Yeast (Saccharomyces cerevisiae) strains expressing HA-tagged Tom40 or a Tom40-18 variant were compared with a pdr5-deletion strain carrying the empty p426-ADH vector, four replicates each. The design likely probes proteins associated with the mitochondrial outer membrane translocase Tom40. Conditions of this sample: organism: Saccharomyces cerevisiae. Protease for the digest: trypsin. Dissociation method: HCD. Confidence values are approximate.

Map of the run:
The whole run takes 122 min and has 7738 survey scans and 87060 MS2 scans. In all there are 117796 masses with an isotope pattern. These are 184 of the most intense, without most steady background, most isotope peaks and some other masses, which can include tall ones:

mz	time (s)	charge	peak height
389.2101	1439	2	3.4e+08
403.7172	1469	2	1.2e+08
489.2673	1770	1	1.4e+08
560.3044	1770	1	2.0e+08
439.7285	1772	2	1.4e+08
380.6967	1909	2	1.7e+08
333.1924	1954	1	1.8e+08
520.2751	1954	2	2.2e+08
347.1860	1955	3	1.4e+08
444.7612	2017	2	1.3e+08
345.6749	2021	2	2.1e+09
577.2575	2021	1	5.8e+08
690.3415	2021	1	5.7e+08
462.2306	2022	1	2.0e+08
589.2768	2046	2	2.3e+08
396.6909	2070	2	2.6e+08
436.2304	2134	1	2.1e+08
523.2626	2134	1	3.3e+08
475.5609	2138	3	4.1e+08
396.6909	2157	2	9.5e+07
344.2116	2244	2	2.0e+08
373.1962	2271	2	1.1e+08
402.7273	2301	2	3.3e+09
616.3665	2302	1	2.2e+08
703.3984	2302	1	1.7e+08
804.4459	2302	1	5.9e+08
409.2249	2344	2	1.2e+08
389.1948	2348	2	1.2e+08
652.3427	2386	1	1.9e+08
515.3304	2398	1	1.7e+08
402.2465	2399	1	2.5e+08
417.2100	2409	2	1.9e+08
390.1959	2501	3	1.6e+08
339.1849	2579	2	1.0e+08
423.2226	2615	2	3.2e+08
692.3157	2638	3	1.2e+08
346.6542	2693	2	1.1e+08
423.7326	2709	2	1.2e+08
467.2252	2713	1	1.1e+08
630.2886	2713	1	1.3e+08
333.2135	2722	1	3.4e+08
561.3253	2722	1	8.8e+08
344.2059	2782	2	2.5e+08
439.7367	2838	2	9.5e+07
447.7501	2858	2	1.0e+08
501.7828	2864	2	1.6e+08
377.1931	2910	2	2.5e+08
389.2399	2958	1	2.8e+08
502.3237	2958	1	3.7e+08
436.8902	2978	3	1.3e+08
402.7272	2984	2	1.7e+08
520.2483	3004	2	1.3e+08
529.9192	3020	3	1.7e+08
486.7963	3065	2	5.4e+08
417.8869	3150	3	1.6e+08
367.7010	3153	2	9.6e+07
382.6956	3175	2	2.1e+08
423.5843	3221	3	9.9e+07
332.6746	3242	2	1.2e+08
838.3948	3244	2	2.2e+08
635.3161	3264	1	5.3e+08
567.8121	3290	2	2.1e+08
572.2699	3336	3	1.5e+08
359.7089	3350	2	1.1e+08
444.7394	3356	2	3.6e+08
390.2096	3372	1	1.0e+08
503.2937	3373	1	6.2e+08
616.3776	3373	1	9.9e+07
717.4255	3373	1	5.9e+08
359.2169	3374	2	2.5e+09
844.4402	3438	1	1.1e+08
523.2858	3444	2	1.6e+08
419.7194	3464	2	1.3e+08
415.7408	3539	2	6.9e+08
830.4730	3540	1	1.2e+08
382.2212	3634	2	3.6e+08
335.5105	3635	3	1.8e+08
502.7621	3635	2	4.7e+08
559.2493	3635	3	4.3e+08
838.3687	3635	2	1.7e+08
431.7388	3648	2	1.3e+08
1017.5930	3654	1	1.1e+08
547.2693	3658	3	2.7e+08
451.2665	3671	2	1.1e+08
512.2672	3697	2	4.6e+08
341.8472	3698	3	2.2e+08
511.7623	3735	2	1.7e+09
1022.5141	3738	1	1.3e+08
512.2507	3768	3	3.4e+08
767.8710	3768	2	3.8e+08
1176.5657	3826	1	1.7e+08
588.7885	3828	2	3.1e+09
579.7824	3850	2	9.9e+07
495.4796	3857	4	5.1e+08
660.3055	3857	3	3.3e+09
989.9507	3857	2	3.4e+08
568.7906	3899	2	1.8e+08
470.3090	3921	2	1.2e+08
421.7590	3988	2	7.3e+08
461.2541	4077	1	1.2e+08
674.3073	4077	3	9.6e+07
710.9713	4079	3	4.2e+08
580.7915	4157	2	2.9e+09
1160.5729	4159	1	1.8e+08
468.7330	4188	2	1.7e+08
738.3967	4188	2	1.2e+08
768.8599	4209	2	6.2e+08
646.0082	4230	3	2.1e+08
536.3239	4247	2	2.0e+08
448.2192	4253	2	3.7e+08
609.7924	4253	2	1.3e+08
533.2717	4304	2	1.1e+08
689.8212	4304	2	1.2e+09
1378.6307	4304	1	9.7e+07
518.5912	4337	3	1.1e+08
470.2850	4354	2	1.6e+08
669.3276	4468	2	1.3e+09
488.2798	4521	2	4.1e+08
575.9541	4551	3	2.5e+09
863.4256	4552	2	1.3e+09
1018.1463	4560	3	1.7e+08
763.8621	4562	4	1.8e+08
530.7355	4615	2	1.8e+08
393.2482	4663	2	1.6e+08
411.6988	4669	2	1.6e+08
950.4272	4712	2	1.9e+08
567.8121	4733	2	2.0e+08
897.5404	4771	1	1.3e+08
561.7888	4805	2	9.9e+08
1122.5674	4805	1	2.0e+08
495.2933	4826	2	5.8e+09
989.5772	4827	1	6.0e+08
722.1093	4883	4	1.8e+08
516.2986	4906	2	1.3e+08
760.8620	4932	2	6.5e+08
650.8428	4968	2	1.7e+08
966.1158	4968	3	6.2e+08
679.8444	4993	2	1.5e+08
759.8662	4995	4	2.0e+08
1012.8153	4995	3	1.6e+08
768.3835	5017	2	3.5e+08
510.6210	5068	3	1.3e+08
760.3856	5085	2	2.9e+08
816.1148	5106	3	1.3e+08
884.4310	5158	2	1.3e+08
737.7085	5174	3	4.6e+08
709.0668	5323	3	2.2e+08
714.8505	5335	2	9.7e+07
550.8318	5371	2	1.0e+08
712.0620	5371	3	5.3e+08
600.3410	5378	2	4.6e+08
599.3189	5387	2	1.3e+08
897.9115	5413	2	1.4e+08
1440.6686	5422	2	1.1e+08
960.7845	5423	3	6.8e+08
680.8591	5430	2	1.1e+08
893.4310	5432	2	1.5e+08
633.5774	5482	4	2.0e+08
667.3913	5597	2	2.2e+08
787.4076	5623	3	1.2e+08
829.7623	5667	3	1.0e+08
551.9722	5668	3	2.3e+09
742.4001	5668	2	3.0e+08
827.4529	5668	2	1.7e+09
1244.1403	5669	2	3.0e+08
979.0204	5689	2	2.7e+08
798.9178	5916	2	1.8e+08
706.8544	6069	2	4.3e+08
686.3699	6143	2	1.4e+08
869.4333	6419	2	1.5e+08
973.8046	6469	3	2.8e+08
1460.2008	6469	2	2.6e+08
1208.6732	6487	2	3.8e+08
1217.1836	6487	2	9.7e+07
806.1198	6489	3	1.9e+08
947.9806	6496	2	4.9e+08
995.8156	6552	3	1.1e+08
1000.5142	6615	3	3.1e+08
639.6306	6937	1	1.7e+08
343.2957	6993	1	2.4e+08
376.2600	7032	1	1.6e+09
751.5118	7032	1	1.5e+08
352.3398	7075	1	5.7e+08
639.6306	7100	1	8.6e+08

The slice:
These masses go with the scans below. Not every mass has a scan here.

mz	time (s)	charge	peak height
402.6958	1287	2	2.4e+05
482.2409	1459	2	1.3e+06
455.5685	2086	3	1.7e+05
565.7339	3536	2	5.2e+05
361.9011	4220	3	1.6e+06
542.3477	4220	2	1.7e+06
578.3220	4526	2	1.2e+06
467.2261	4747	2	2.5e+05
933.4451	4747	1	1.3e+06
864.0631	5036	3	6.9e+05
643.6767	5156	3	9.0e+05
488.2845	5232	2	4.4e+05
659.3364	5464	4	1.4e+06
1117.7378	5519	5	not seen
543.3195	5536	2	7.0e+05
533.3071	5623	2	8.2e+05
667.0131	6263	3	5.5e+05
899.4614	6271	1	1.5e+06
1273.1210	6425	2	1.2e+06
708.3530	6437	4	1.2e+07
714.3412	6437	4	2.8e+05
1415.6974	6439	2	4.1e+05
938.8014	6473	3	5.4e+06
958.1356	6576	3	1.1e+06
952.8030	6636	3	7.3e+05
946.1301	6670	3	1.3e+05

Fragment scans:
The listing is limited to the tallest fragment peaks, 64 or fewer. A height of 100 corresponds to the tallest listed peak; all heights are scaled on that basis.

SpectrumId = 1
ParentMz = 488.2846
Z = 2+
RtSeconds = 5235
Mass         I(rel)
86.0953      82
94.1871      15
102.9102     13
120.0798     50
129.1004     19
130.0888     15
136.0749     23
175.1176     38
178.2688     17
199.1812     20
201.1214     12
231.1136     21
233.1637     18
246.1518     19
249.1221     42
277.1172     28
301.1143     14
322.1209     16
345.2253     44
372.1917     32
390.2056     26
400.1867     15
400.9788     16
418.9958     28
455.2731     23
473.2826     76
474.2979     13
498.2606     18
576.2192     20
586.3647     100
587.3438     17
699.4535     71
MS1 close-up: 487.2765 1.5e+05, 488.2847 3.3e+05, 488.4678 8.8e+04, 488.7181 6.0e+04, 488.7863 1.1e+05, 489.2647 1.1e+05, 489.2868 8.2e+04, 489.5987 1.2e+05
Assignment: EFLLQVAR
Match confidence: 99%
Lower-ranked matches: none close
Peak labels:
m/z 586.3647: y5
m/z 86.0953: imm. L/I
m/z 473.2826: y4
m/z 699.4535: y6
m/z 120.0798: imm. F
m/z 345.2253: y3
m/z 249.1221: a2
m/z 175.1176: y1
m/z 372.1917: b3-H2O
m/z 277.1172: b2
m/z 390.2056: b3
m/z 455.2731: y4-H2O
m/z 246.1518: y2

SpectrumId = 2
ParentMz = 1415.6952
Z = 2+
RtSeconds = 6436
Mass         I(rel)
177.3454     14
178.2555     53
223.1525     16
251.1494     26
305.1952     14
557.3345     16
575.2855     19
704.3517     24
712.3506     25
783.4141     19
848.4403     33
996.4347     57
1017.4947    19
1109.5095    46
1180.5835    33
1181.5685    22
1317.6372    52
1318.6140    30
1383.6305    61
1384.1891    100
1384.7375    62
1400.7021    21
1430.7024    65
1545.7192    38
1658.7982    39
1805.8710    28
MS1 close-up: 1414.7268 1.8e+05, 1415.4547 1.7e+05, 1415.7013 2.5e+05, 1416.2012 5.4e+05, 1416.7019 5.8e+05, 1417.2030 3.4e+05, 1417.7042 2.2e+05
Assignment: HLNM[+15.9949]TVAELFLDIHAIYEEQQGSR
Match confidence: 90%
Lower-ranked matches: none close
Peak labels:
m/z 1430.7024: y12
m/z 996.4347: y8
m/z 1317.6372: y11
m/z 1109.5095: y9
m/z 1658.7982: y14
m/z 1545.7192: y13
m/z 1805.8710: y15
m/z 251.1494: b2
m/z 712.3506: b6
m/z 1400.7021: b12
m/z 575.2855: y5
m/z 223.1525: a2

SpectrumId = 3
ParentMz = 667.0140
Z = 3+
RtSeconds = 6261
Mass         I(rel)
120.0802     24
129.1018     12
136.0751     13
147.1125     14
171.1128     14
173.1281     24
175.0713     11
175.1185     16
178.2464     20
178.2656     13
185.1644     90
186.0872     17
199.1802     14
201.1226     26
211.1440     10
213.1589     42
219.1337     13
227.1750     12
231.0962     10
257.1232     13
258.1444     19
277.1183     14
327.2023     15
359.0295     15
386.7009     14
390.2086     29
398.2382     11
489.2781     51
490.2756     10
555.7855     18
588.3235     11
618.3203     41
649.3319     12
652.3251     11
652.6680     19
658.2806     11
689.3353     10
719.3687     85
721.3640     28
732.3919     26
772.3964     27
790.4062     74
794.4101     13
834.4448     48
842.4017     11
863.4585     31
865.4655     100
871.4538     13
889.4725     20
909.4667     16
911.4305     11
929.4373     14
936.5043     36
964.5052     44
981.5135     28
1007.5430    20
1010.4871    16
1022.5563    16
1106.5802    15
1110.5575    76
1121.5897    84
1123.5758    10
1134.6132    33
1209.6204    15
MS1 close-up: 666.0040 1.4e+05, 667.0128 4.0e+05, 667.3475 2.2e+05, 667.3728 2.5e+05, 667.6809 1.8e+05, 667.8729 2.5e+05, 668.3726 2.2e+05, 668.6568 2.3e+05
Assignment: DLQNHLLFEVATEVTNR
Match confidence: 99%
Lower-ranked matches: none close
Peak labels:
m/z 719.3687: y6
m/z 1110.5575: b9
m/z 790.4062: y7
m/z 489.2781: y4
m/z 834.4448: b7
m/z 618.3203: y5
m/z 390.2086: y3
m/z 721.3640: b6
m/z 981.5135: b8
m/z 772.3964: y7-H2O
m/z 201.1226: a2
m/z 120.0802: imm. F
m/z 889.4725: y8
m/z 555.7855: b9²⁺
m/z 175.1185: y1
m/z 1209.6204: b10
m/z 199.1802: int LL-CO
m/z 277.1183: int FE
m/z 386.7009: y7-H2O²⁺
m/z 171.1128: int VA
m/z 871.4538: y8-H2O
m/z 227.1750: int LL
m/z 231.0962: int TE

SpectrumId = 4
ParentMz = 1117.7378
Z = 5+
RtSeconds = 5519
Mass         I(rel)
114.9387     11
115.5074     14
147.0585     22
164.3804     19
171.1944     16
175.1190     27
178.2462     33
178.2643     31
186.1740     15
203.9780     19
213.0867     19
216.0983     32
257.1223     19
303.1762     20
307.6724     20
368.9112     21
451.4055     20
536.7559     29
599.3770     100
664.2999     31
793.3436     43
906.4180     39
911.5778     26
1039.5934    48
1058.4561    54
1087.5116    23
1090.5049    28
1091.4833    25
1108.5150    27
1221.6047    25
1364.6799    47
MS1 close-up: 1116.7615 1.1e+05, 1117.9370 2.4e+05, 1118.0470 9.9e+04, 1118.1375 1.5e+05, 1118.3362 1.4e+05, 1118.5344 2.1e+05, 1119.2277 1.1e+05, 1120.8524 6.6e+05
Assignment: unassigned

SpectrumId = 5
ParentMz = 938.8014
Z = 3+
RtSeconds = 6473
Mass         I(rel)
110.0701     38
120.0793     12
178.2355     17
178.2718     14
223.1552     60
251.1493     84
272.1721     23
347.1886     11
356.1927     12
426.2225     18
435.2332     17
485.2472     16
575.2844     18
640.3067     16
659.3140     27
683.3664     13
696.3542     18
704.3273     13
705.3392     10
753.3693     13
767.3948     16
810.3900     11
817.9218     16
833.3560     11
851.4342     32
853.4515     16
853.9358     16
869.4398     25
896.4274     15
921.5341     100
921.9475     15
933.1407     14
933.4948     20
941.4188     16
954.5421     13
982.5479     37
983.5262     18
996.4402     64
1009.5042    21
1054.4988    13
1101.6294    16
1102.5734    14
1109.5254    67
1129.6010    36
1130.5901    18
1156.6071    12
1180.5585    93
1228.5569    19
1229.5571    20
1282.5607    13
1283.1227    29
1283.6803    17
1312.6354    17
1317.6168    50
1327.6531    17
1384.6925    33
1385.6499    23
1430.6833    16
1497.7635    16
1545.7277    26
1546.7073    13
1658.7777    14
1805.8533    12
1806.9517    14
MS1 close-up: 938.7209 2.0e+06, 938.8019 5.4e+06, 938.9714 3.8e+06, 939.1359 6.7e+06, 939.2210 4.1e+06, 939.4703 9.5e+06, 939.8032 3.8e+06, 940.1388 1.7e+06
Against scan 2, this peptide measures about 15.99 Da lighter. Shared peaks include scan 2's b2, y5, y8, y9, y11, y12, y13 and y15. Moved by the same mass: scan 2's b6 to 696.3542, b12 to 1384.6925.
Assignment: HLNMTVAELFLDIHAIYEEQQGSR
Match confidence: 99%
Lower-ranked matches: none close
Peak labels:
m/z 1180.5585: y10
m/z 251.1493: b2
m/z 1109.5254: y9
m/z 996.4402: y8
m/z 223.1552: a2
m/z 1317.6168: y11
m/z 110.0701: imm. H
m/z 1384.6925: b12
m/z 659.3140: y11²⁺
m/z 1545.7277: y13
m/z 1009.5042: b9
m/z 696.3542: b6
m/z 575.2844: y5
m/z 485.2472: int HAIY
m/z 853.4515: b15²⁺
m/z 1497.7635: b13
m/z 767.3948: b7
m/z 1430.6833: y12
m/z 817.9218: b14²⁺
m/z 896.4274: b8
m/z 933.1407: parent-NH3³⁺
m/z 704.3273: y6
m/z 1805.8533: y15
m/z 120.0793: imm. F
m/z 347.1886: b3-H2O

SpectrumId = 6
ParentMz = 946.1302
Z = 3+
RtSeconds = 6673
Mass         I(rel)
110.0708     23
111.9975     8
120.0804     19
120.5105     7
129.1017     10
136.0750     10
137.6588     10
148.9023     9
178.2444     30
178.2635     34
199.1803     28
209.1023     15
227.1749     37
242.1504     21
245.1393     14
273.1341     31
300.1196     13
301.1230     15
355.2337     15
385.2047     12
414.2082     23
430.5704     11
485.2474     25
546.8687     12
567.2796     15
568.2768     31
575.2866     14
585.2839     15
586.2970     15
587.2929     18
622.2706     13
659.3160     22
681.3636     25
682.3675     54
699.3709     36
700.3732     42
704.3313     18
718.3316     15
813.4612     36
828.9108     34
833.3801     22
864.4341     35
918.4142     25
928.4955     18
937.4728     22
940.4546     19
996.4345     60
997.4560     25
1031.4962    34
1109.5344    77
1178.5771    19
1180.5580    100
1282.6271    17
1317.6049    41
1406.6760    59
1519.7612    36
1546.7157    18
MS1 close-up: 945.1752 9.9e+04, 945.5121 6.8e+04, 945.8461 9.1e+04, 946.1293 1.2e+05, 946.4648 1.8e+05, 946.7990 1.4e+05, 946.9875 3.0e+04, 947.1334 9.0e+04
Assignment: no reliable match

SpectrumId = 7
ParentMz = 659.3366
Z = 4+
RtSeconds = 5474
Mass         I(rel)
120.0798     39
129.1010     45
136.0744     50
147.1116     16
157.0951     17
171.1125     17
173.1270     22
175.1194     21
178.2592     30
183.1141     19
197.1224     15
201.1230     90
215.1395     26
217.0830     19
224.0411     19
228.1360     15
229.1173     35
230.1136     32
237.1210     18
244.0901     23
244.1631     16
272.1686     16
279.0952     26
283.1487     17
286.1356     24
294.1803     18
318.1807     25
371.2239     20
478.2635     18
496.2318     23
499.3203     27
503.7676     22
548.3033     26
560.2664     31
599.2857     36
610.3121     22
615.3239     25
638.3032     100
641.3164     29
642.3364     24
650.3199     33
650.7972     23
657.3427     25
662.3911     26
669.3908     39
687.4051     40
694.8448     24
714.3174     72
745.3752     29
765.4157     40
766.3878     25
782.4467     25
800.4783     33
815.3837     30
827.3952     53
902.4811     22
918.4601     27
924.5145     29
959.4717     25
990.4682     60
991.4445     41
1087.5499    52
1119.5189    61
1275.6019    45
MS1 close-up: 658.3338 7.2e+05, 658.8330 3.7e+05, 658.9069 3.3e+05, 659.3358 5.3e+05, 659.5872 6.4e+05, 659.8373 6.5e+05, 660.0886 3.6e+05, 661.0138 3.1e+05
Assignment: KTGVITSITDETLGVEYLDTEHGR
Match confidence: 99%
Lower-ranked matches: none close
Peak labels:
m/z 638.3032: y11²⁺
m/z 714.3174: y6
m/z 1119.5189: y9
m/z 990.4682: y8
m/z 827.3952: y7
m/z 136.0744: imm. Y
m/z 1275.6019: y11
m/z 687.4051: b7
m/z 669.3908: b7-H2O
m/z 599.2857: y5
m/z 800.4783: b8
m/z 560.2664: y9²⁺
m/z 745.3752: y13²⁺
m/z 499.3203: b5
m/z 615.3239: b12-NH3²⁺
m/z 694.8448: y12²⁺
m/z 175.1194: y1

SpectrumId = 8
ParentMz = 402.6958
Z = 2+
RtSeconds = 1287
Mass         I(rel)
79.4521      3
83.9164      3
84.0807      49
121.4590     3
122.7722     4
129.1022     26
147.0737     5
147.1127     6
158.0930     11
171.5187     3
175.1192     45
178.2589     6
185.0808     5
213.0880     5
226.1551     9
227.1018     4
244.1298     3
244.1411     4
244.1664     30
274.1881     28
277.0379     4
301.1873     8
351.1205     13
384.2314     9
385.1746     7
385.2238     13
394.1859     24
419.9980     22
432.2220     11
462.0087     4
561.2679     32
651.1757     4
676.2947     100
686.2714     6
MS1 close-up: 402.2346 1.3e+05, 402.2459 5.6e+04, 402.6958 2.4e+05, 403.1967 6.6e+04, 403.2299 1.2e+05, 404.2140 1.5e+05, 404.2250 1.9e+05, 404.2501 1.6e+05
Assignment: KDAEADR
Match confidence: 90%
Lower-ranked matches: none close
Peak labels:
m/z 676.2947: y6
m/z 84.0807: imm. K-NH3
m/z 175.1192: y1
m/z 561.2679: y5
m/z 394.1859: parent-NH3²⁺
m/z 158.0930: y1-NH3
m/z 227.1018: b2-NH3
m/z 244.1298: b2

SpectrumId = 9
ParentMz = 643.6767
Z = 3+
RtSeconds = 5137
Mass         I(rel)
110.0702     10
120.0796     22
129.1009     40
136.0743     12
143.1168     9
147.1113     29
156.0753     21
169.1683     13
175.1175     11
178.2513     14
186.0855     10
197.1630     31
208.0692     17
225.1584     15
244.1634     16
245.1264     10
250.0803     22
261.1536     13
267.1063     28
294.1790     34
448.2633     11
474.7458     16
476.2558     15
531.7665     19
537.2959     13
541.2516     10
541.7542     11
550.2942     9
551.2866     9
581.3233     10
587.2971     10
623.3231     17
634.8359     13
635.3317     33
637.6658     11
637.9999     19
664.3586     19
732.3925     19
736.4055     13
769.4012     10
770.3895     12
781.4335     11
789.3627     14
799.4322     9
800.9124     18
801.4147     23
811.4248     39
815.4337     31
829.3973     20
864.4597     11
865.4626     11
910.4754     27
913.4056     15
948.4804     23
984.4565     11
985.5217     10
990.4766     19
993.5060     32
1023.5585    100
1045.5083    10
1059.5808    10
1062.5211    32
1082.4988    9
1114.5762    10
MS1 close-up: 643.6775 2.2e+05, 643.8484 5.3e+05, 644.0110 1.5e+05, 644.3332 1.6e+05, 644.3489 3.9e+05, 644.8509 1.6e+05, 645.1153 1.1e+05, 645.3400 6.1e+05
Assignment: EAKPFLEEGISSHLIMK
Match confidence: 90%
Lower-ranked matches: none close
Peak labels:
m/z 129.1009: y1-H2O
m/z 815.4337: b7
m/z 147.1113: y1
m/z 801.4147: y14²⁺ iso1
m/z 120.0796: imm. F
m/z 637.9999: parent-NH3³⁺
m/z 800.9124: y14²⁺
m/z 637.6658: parent-H2O³⁺
m/z 984.4565: b9-NH3
m/z 110.0702: imm. H
m/z 1114.5762: b10

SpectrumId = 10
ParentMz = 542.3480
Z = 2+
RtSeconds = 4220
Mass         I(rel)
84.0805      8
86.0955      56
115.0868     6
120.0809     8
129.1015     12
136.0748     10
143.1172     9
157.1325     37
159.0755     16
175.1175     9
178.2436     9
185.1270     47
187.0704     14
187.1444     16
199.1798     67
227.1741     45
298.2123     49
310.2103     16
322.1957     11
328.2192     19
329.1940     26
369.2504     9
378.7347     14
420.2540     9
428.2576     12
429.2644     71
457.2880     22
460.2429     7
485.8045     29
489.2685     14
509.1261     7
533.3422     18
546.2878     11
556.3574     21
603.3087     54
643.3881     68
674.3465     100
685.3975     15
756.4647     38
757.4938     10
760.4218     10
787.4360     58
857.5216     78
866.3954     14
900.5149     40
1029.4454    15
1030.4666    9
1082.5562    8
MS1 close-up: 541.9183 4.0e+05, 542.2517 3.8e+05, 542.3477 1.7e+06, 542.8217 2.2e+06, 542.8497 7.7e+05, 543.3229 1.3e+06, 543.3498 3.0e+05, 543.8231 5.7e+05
Assignment: LLTLSVKPGR
Match confidence: 99%
Lower-ranked matches: none close
Peak labels:
m/z 857.5216: y8
m/z 429.2644: y8²⁺
m/z 643.3881: y6
m/z 199.1798: a2
m/z 86.0955: imm. L/I
m/z 227.1741: b2
m/z 756.4647: y7
m/z 485.8045: y9²⁺
m/z 329.1940: y3
m/z 457.2880: y4
m/z 556.3574: y5
m/z 328.2192: b3
m/z 533.3422: parent-H2O²⁺
m/z 310.2103: b3-H2O
m/z 378.7347: y7²⁺
m/z 322.1957: y6²⁺
m/z 369.2504: b7-H2O²⁺
m/z 175.1175: y1
m/z 420.2540: y8-H2O²⁺
m/z 84.0805: imm. K-NH3

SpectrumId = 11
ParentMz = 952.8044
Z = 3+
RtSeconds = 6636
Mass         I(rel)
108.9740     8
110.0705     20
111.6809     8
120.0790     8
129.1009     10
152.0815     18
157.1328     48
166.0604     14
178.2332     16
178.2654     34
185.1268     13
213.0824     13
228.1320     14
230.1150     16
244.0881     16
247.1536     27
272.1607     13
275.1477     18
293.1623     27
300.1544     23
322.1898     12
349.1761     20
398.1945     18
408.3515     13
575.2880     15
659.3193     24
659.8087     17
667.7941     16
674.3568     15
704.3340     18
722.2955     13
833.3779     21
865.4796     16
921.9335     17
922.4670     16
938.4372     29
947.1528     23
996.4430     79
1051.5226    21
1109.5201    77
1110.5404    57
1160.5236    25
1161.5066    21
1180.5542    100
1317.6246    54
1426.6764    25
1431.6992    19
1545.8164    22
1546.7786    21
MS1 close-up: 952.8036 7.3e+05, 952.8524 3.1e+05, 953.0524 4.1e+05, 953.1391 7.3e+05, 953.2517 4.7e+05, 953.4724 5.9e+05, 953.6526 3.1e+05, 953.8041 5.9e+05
Assignment: none found

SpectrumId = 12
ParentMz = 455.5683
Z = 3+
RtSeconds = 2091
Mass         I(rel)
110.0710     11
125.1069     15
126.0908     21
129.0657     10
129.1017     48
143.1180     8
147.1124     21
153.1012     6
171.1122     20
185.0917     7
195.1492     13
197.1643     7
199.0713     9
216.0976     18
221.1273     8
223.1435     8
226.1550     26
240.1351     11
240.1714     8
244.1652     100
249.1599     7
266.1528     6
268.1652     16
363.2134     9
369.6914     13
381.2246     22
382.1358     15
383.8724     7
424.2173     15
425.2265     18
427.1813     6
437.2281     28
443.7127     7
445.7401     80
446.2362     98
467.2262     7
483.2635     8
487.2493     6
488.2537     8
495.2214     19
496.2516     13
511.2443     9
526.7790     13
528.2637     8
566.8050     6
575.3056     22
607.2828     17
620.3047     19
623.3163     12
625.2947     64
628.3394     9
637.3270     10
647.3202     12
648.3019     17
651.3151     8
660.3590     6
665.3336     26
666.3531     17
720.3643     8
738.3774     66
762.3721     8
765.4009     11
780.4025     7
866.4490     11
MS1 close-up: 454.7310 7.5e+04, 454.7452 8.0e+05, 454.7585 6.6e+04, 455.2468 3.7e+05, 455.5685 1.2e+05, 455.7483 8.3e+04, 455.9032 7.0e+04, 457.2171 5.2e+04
Assignment: TNPSVTHGHTSVK
Match confidence: 90%
Lower-ranked matches: none close
Peak labels:
m/z 129.1017: y1-H2O
m/z 575.3056: y11²⁺
m/z 147.1124: y1
m/z 216.0976: b2
m/z 526.7790: y10²⁺
m/z 623.3163: y12-H2O²⁺
m/z 866.4490: y8
m/z 110.0710: imm. H
m/z 765.4009: y7
m/z 628.3394: y6
m/z 199.0713: b2-NH3
m/z 483.2635: y9²⁺
m/z 383.8724: y11³⁺

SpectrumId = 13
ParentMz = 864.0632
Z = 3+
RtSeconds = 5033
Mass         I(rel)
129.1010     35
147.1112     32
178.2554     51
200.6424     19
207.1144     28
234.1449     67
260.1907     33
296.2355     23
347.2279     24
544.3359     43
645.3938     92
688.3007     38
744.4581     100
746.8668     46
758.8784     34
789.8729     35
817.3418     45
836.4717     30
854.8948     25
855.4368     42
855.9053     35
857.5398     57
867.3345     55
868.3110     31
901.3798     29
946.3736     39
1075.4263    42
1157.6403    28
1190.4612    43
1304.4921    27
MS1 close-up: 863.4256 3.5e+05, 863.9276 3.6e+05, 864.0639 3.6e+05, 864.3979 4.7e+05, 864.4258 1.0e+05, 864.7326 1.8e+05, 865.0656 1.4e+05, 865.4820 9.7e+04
Assignment: DRTDAEEEEDNEDNALVTGNILK
Match confidence: 99%
Lower-ranked matches: none close
Peak labels:
m/z 744.4581: y7
m/z 645.3938: y6
m/z 857.5398: y8
m/z 867.3345: b15²⁺
m/z 817.3418: b7
m/z 544.3359: y5
m/z 1190.4612: b10
m/z 1075.4263: b9
m/z 946.3736: b8
m/z 688.3007: b6
m/z 129.1010: y1-H2O
m/z 147.1112: y1
m/z 1157.6403: y11
m/z 1304.4921: b11

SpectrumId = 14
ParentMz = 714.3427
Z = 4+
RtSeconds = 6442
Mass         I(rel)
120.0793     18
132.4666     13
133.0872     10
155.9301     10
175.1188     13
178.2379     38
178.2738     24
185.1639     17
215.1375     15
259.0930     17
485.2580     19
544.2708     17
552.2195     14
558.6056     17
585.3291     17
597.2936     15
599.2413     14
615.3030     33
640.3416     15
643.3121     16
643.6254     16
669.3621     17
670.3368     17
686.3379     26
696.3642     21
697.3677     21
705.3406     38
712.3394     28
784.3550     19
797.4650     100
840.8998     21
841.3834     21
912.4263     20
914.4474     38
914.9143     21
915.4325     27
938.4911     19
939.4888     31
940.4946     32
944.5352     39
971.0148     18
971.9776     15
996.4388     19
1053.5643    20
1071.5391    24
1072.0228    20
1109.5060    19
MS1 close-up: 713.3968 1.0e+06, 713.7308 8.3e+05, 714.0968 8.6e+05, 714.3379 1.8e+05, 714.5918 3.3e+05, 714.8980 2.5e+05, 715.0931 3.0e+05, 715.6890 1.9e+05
Assignment: unidentified

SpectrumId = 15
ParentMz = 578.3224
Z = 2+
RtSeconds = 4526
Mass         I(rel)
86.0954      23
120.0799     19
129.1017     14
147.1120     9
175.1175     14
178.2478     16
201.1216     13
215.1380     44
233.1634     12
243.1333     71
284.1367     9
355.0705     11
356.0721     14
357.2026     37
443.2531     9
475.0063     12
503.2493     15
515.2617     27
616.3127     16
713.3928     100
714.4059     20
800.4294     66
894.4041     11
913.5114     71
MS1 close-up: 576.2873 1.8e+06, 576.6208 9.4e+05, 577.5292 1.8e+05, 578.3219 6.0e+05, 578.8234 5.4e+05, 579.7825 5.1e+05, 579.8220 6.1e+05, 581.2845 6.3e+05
Assignment: LELSPIAQER
Match confidence: 99%
Lower-ranked matches: none close
Peak labels:
m/z 713.3928: y6
m/z 243.1333: b2
m/z 913.5114: y8
m/z 800.4294: y7
m/z 215.1380: a2
m/z 357.2026: y6²⁺
m/z 86.0954: imm. L/I
m/z 503.2493: y4
m/z 175.1175: y1
m/z 201.1216: int LS
m/z 443.2531: b4

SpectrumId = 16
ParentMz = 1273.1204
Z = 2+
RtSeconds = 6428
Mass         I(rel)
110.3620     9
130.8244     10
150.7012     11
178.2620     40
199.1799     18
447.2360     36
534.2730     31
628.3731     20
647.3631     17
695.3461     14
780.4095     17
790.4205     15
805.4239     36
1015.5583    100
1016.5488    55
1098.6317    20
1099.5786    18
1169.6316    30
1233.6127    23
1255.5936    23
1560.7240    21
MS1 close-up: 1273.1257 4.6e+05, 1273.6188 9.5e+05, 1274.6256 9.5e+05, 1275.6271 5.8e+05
Assignment: LIEFGFTDEM[+15.9949]IAM[+15.9949]PISALSGGWK
Match confidence: 90%
Lower-ranked matches: none close
Peak labels:
m/z 1015.5583: y10
m/z 447.2360: y4
m/z 805.4239: y8
m/z 534.2730: y5
m/z 1169.6316: y12-CH4SO
m/z 1233.6127: y12
m/z 199.1799: a2
m/z 647.3631: y6
m/z 790.4205: b7-H2O

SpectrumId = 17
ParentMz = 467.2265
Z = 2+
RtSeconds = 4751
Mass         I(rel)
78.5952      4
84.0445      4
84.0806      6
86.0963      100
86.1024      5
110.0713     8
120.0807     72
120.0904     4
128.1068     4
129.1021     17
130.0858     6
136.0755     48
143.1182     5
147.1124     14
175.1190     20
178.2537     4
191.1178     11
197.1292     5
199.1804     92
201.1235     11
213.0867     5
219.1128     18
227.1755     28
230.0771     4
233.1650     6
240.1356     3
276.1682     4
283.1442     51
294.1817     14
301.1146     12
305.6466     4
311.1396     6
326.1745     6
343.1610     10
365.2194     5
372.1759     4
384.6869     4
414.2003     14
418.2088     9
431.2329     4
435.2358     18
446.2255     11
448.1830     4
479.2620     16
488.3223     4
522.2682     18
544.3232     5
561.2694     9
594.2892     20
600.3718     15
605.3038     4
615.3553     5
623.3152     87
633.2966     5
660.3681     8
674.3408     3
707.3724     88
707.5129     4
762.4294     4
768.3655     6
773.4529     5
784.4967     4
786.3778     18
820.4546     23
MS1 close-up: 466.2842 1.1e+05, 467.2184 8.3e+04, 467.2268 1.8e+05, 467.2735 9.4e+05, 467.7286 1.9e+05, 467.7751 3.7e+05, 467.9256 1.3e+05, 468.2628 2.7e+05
Assignment: FYTSPYR
Match confidence: 99%
Lower-ranked matches: none close
Peak labels:
m/z 623.3152: y5
m/z 120.0807: imm. F
m/z 283.1442: a2
m/z 136.0755: imm. Y
m/z 175.1190: y1
m/z 786.3778: y6
m/z 522.2682: y4
m/z 435.2358: y3
m/z 418.2088: y3-NH3
m/z 311.1396: b2
m/z 768.3655: y6-H2O
m/z 384.6869: y6-H2O²⁺
m/z 605.3038: y5-H2O

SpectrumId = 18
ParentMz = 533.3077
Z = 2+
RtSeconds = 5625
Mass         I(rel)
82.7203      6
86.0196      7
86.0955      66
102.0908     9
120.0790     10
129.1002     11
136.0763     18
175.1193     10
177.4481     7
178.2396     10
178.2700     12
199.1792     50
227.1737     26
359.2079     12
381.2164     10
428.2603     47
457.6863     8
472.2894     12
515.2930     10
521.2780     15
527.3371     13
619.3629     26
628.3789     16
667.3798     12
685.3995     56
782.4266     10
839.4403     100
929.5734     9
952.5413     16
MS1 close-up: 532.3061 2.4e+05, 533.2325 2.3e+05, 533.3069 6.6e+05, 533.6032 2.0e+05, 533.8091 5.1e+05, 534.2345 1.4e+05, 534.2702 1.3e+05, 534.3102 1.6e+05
Assignment: ILGYFLPSR
Match confidence: 99%
Lower-ranked matches: none close
Peak labels:
m/z 839.4403: y7
m/z 86.0955: imm. L/I
m/z 199.1792: a2
m/z 619.3629: y5
m/z 227.1737: b2
m/z 136.0763: imm. Y
m/z 952.5413: y8
m/z 521.2780: int YFLP
m/z 359.2079: y3
m/z 472.2894: y4
m/z 175.1193: y1
m/z 782.4266: y6
m/z 120.0790: imm. F

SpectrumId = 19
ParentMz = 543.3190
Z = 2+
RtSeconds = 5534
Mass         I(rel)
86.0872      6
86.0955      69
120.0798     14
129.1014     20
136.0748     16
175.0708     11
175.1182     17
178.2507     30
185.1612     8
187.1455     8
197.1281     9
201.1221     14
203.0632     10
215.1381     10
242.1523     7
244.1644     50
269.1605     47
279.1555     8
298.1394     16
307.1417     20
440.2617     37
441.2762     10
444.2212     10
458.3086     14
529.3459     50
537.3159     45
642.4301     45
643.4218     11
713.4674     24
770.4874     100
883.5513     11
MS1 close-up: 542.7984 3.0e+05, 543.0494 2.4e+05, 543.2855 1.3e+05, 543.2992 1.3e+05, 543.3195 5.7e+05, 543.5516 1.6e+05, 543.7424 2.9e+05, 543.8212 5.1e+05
Assignment: DSLGALAVAIR
Match confidence: 99%
Lower-ranked matches: none close
Peak labels:
m/z 770.4874: y8
m/z 86.0955: imm. L/I
m/z 529.3459: y5
m/z 642.4301: y6
m/z 713.4674: y7
m/z 175.1182: y1
m/z 298.1394: b3-H2O
m/z 201.1221: int SL
m/z 458.3086: y4
m/z 175.0708: a2
m/z 203.0632: b2
m/z 242.1523: int LGA

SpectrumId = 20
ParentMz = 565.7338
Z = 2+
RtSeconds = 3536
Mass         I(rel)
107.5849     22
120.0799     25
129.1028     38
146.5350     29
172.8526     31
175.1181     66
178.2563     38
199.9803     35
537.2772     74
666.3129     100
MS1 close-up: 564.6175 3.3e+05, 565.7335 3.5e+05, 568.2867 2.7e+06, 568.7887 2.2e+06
Assignment: ADMM[+15.9949]ESQFR
Match confidence: 55%
Lower-ranked matches: ADM[+15.9949]MESQFR, 35%
Peak labels for the first candidate:
m/z 666.3129: y5
m/z 537.2772: y4
m/z 175.1181: y1
m/z 120.0799: imm. F

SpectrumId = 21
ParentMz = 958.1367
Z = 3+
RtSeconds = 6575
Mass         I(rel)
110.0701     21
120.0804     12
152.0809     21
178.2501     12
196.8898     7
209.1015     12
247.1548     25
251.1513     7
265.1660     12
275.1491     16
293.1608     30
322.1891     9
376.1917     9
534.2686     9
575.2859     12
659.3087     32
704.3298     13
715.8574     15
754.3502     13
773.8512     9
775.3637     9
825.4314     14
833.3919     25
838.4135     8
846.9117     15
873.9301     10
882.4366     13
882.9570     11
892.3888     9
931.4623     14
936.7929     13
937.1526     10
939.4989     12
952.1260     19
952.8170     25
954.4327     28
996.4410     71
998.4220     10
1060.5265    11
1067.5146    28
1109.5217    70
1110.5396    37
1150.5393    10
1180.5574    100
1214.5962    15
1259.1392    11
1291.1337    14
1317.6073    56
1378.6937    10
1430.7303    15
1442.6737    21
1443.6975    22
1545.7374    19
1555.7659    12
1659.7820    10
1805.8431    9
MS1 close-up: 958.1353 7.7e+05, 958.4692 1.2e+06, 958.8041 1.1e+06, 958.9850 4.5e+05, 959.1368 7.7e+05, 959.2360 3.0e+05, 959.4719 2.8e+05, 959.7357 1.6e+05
Assignment: [+42.0106]-HLNM[+15.9949]TVAELFLDIHAIYEEQQGSR
Match confidence: 40%
Lower-ranked matches: other, 60%
Peak labels:
m/z 1180.5574: y10
m/z 996.4410: y8
m/z 1109.5217: y9
m/z 1317.6073: y11
m/z 659.3087: y11²⁺
m/z 293.1608: b2
m/z 1067.5146: b9
m/z 954.4327: b8
m/z 1442.6737: b12
m/z 152.0809: a1
m/z 110.0701: imm. H
m/z 952.1260: parent-H2O³⁺
m/z 1545.7374: y13
m/z 275.1491: b2-H2O
m/z 715.8574: y12²⁺
m/z 1214.5962: b10
m/z 1430.7303: y12
m/z 846.9117: b14²⁺
m/z 704.3298: y6
m/z 754.3502: b6
m/z 882.4366: b15²⁺
m/z 575.2859: y5
m/z 209.1015: int HA
m/z 265.1660: a2
m/z 120.0804: imm. F
m/z 1555.7659: b13
m/z 1378.6937: b12-CH4SO
m/z 873.9301: b15-NH3²⁺
m/z 322.1891: int IHA
m/z 534.2686: b9²⁺
m/z 838.4135: b14-NH3²⁺
m/z 251.1513: int IH

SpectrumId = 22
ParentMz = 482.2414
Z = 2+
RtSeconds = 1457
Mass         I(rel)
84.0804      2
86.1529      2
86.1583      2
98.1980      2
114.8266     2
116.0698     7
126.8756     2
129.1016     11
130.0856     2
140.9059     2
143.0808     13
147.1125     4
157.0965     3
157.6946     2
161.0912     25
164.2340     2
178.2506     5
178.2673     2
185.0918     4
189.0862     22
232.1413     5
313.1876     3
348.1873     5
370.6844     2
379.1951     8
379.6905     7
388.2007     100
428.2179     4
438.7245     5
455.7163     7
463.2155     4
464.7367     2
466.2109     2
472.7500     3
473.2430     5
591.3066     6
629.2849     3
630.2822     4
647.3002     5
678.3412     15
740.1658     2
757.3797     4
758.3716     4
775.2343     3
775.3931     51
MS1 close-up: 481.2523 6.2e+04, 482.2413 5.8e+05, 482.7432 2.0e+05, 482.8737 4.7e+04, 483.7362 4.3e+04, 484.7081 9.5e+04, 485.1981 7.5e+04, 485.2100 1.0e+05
Assignment: STPSKDSNK
Match confidence: 99%
Lower-ranked matches: none close
Peak labels:
m/z 388.2007: y7²⁺
m/z 775.3931: y7
m/z 161.0912: a2
m/z 189.0862: b2
m/z 678.3412: y6
m/z 129.1016: y1-H2O
m/z 379.1951: y7-H2O²⁺
m/z 379.6905: y7-NH3²⁺
m/z 591.3066: y5
m/z 348.1873: y3
m/z 438.7245: y8²⁺
m/z 147.1125: y1
m/z 463.2155: y4
m/z 758.3716: y7-NH3
m/z 185.0918: int PS
m/z 757.3797: y7-H2O
m/z 157.0965: int PS-CO
m/z 629.2849: int PSKDSN
m/z 313.1876: int PSK
m/z 84.0804: imm. K-NH3
m/z 130.0856: y1-NH3

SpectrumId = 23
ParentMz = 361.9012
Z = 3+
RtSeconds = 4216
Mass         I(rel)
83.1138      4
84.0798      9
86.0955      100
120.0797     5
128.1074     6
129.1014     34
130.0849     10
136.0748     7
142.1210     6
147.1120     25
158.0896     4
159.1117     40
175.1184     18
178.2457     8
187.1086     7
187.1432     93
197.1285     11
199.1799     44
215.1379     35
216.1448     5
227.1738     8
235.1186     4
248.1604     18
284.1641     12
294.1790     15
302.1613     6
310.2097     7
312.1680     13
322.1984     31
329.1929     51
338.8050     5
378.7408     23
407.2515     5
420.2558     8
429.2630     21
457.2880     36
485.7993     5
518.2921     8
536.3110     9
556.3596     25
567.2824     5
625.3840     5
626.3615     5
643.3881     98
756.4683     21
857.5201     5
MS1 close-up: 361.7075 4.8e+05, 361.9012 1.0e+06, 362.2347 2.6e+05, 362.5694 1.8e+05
The same neutral mass as scan 10, at another charge and at about the same time. The peaks in common include that scan's y5, y6, y6²⁺, y7, y7²⁺, y8, y8²⁺ and y9²⁺.
Assignment: LLTLSVKPGR
Match confidence: 99%
Lower-ranked matches: none close
Peak labels:
m/z 86.0955: imm. L/I
m/z 643.3881: y6
m/z 187.1432: int LT-CO
m/z 329.1929: y3
m/z 199.1799: a2
m/z 159.1117: int SV-CO
m/z 457.2880: y4
m/z 215.1379: int LT
m/z 322.1984: y6²⁺
m/z 556.3596: y5
m/z 378.7408: y7²⁺
m/z 429.2630: y8²⁺
m/z 756.4683: y7
m/z 175.1184: y1
m/z 312.1680: y3-NH3
m/z 197.1285: int LT-H2O
m/z 84.0798: imm. K-NH3
m/z 227.1738: b2
m/z 420.2558: y8-H2O²⁺
m/z 310.2097: b3-H2O
m/z 187.1086: int SV
m/z 625.3840: y6-H2O
m/z 857.5201: y8
m/z 485.7993: y9²⁺
m/z 626.3615: y6-NH3
m/z 158.0896: y1-NH3

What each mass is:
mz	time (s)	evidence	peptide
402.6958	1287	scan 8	KDAEADR
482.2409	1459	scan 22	STPSKDSNK
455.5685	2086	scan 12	TNPSVTHGHTSVK
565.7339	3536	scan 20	ADMM[+15.9949]ESQFR (site uncertain)
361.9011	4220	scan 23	LLTLSVKPGR
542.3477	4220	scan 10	LLTLSVKPGR
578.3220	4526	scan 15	LELSPIAQER
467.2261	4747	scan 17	FYTSPYR
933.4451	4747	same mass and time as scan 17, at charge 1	FYTSPYR
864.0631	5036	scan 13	DRTDAEEEEDNEDNALVTGNILK
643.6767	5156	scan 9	EAKPFLEEGISSHLIMK
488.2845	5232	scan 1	EFLLQVAR
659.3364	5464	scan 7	KTGVITSITDETLGVEYLDTEHGR
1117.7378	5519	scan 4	unassigned
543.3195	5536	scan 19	DSLGALAVAIR
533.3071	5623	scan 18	ILGYFLPSR
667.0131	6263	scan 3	DLQNHLLFEVATEVTNR
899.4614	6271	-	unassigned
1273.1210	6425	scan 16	LIEFGFTDEM[+15.9949]IAM[+15.9949]PISALSGGWK
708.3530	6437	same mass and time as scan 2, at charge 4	HLNM[+15.9949]TVAELFLDIHAIYEEQQGSR
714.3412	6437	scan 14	unassigned
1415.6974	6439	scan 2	HLNM[+15.9949]TVAELFLDIHAIYEEQQGSR
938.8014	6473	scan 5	HLNMTVAELFLDIHAIYEEQQGSR
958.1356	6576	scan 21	[+42.0106]-HLNM[+15.9949]TVAELFLDIHAIYEEQQGSR (only a guess)
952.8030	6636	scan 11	unassigned
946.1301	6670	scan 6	unassigned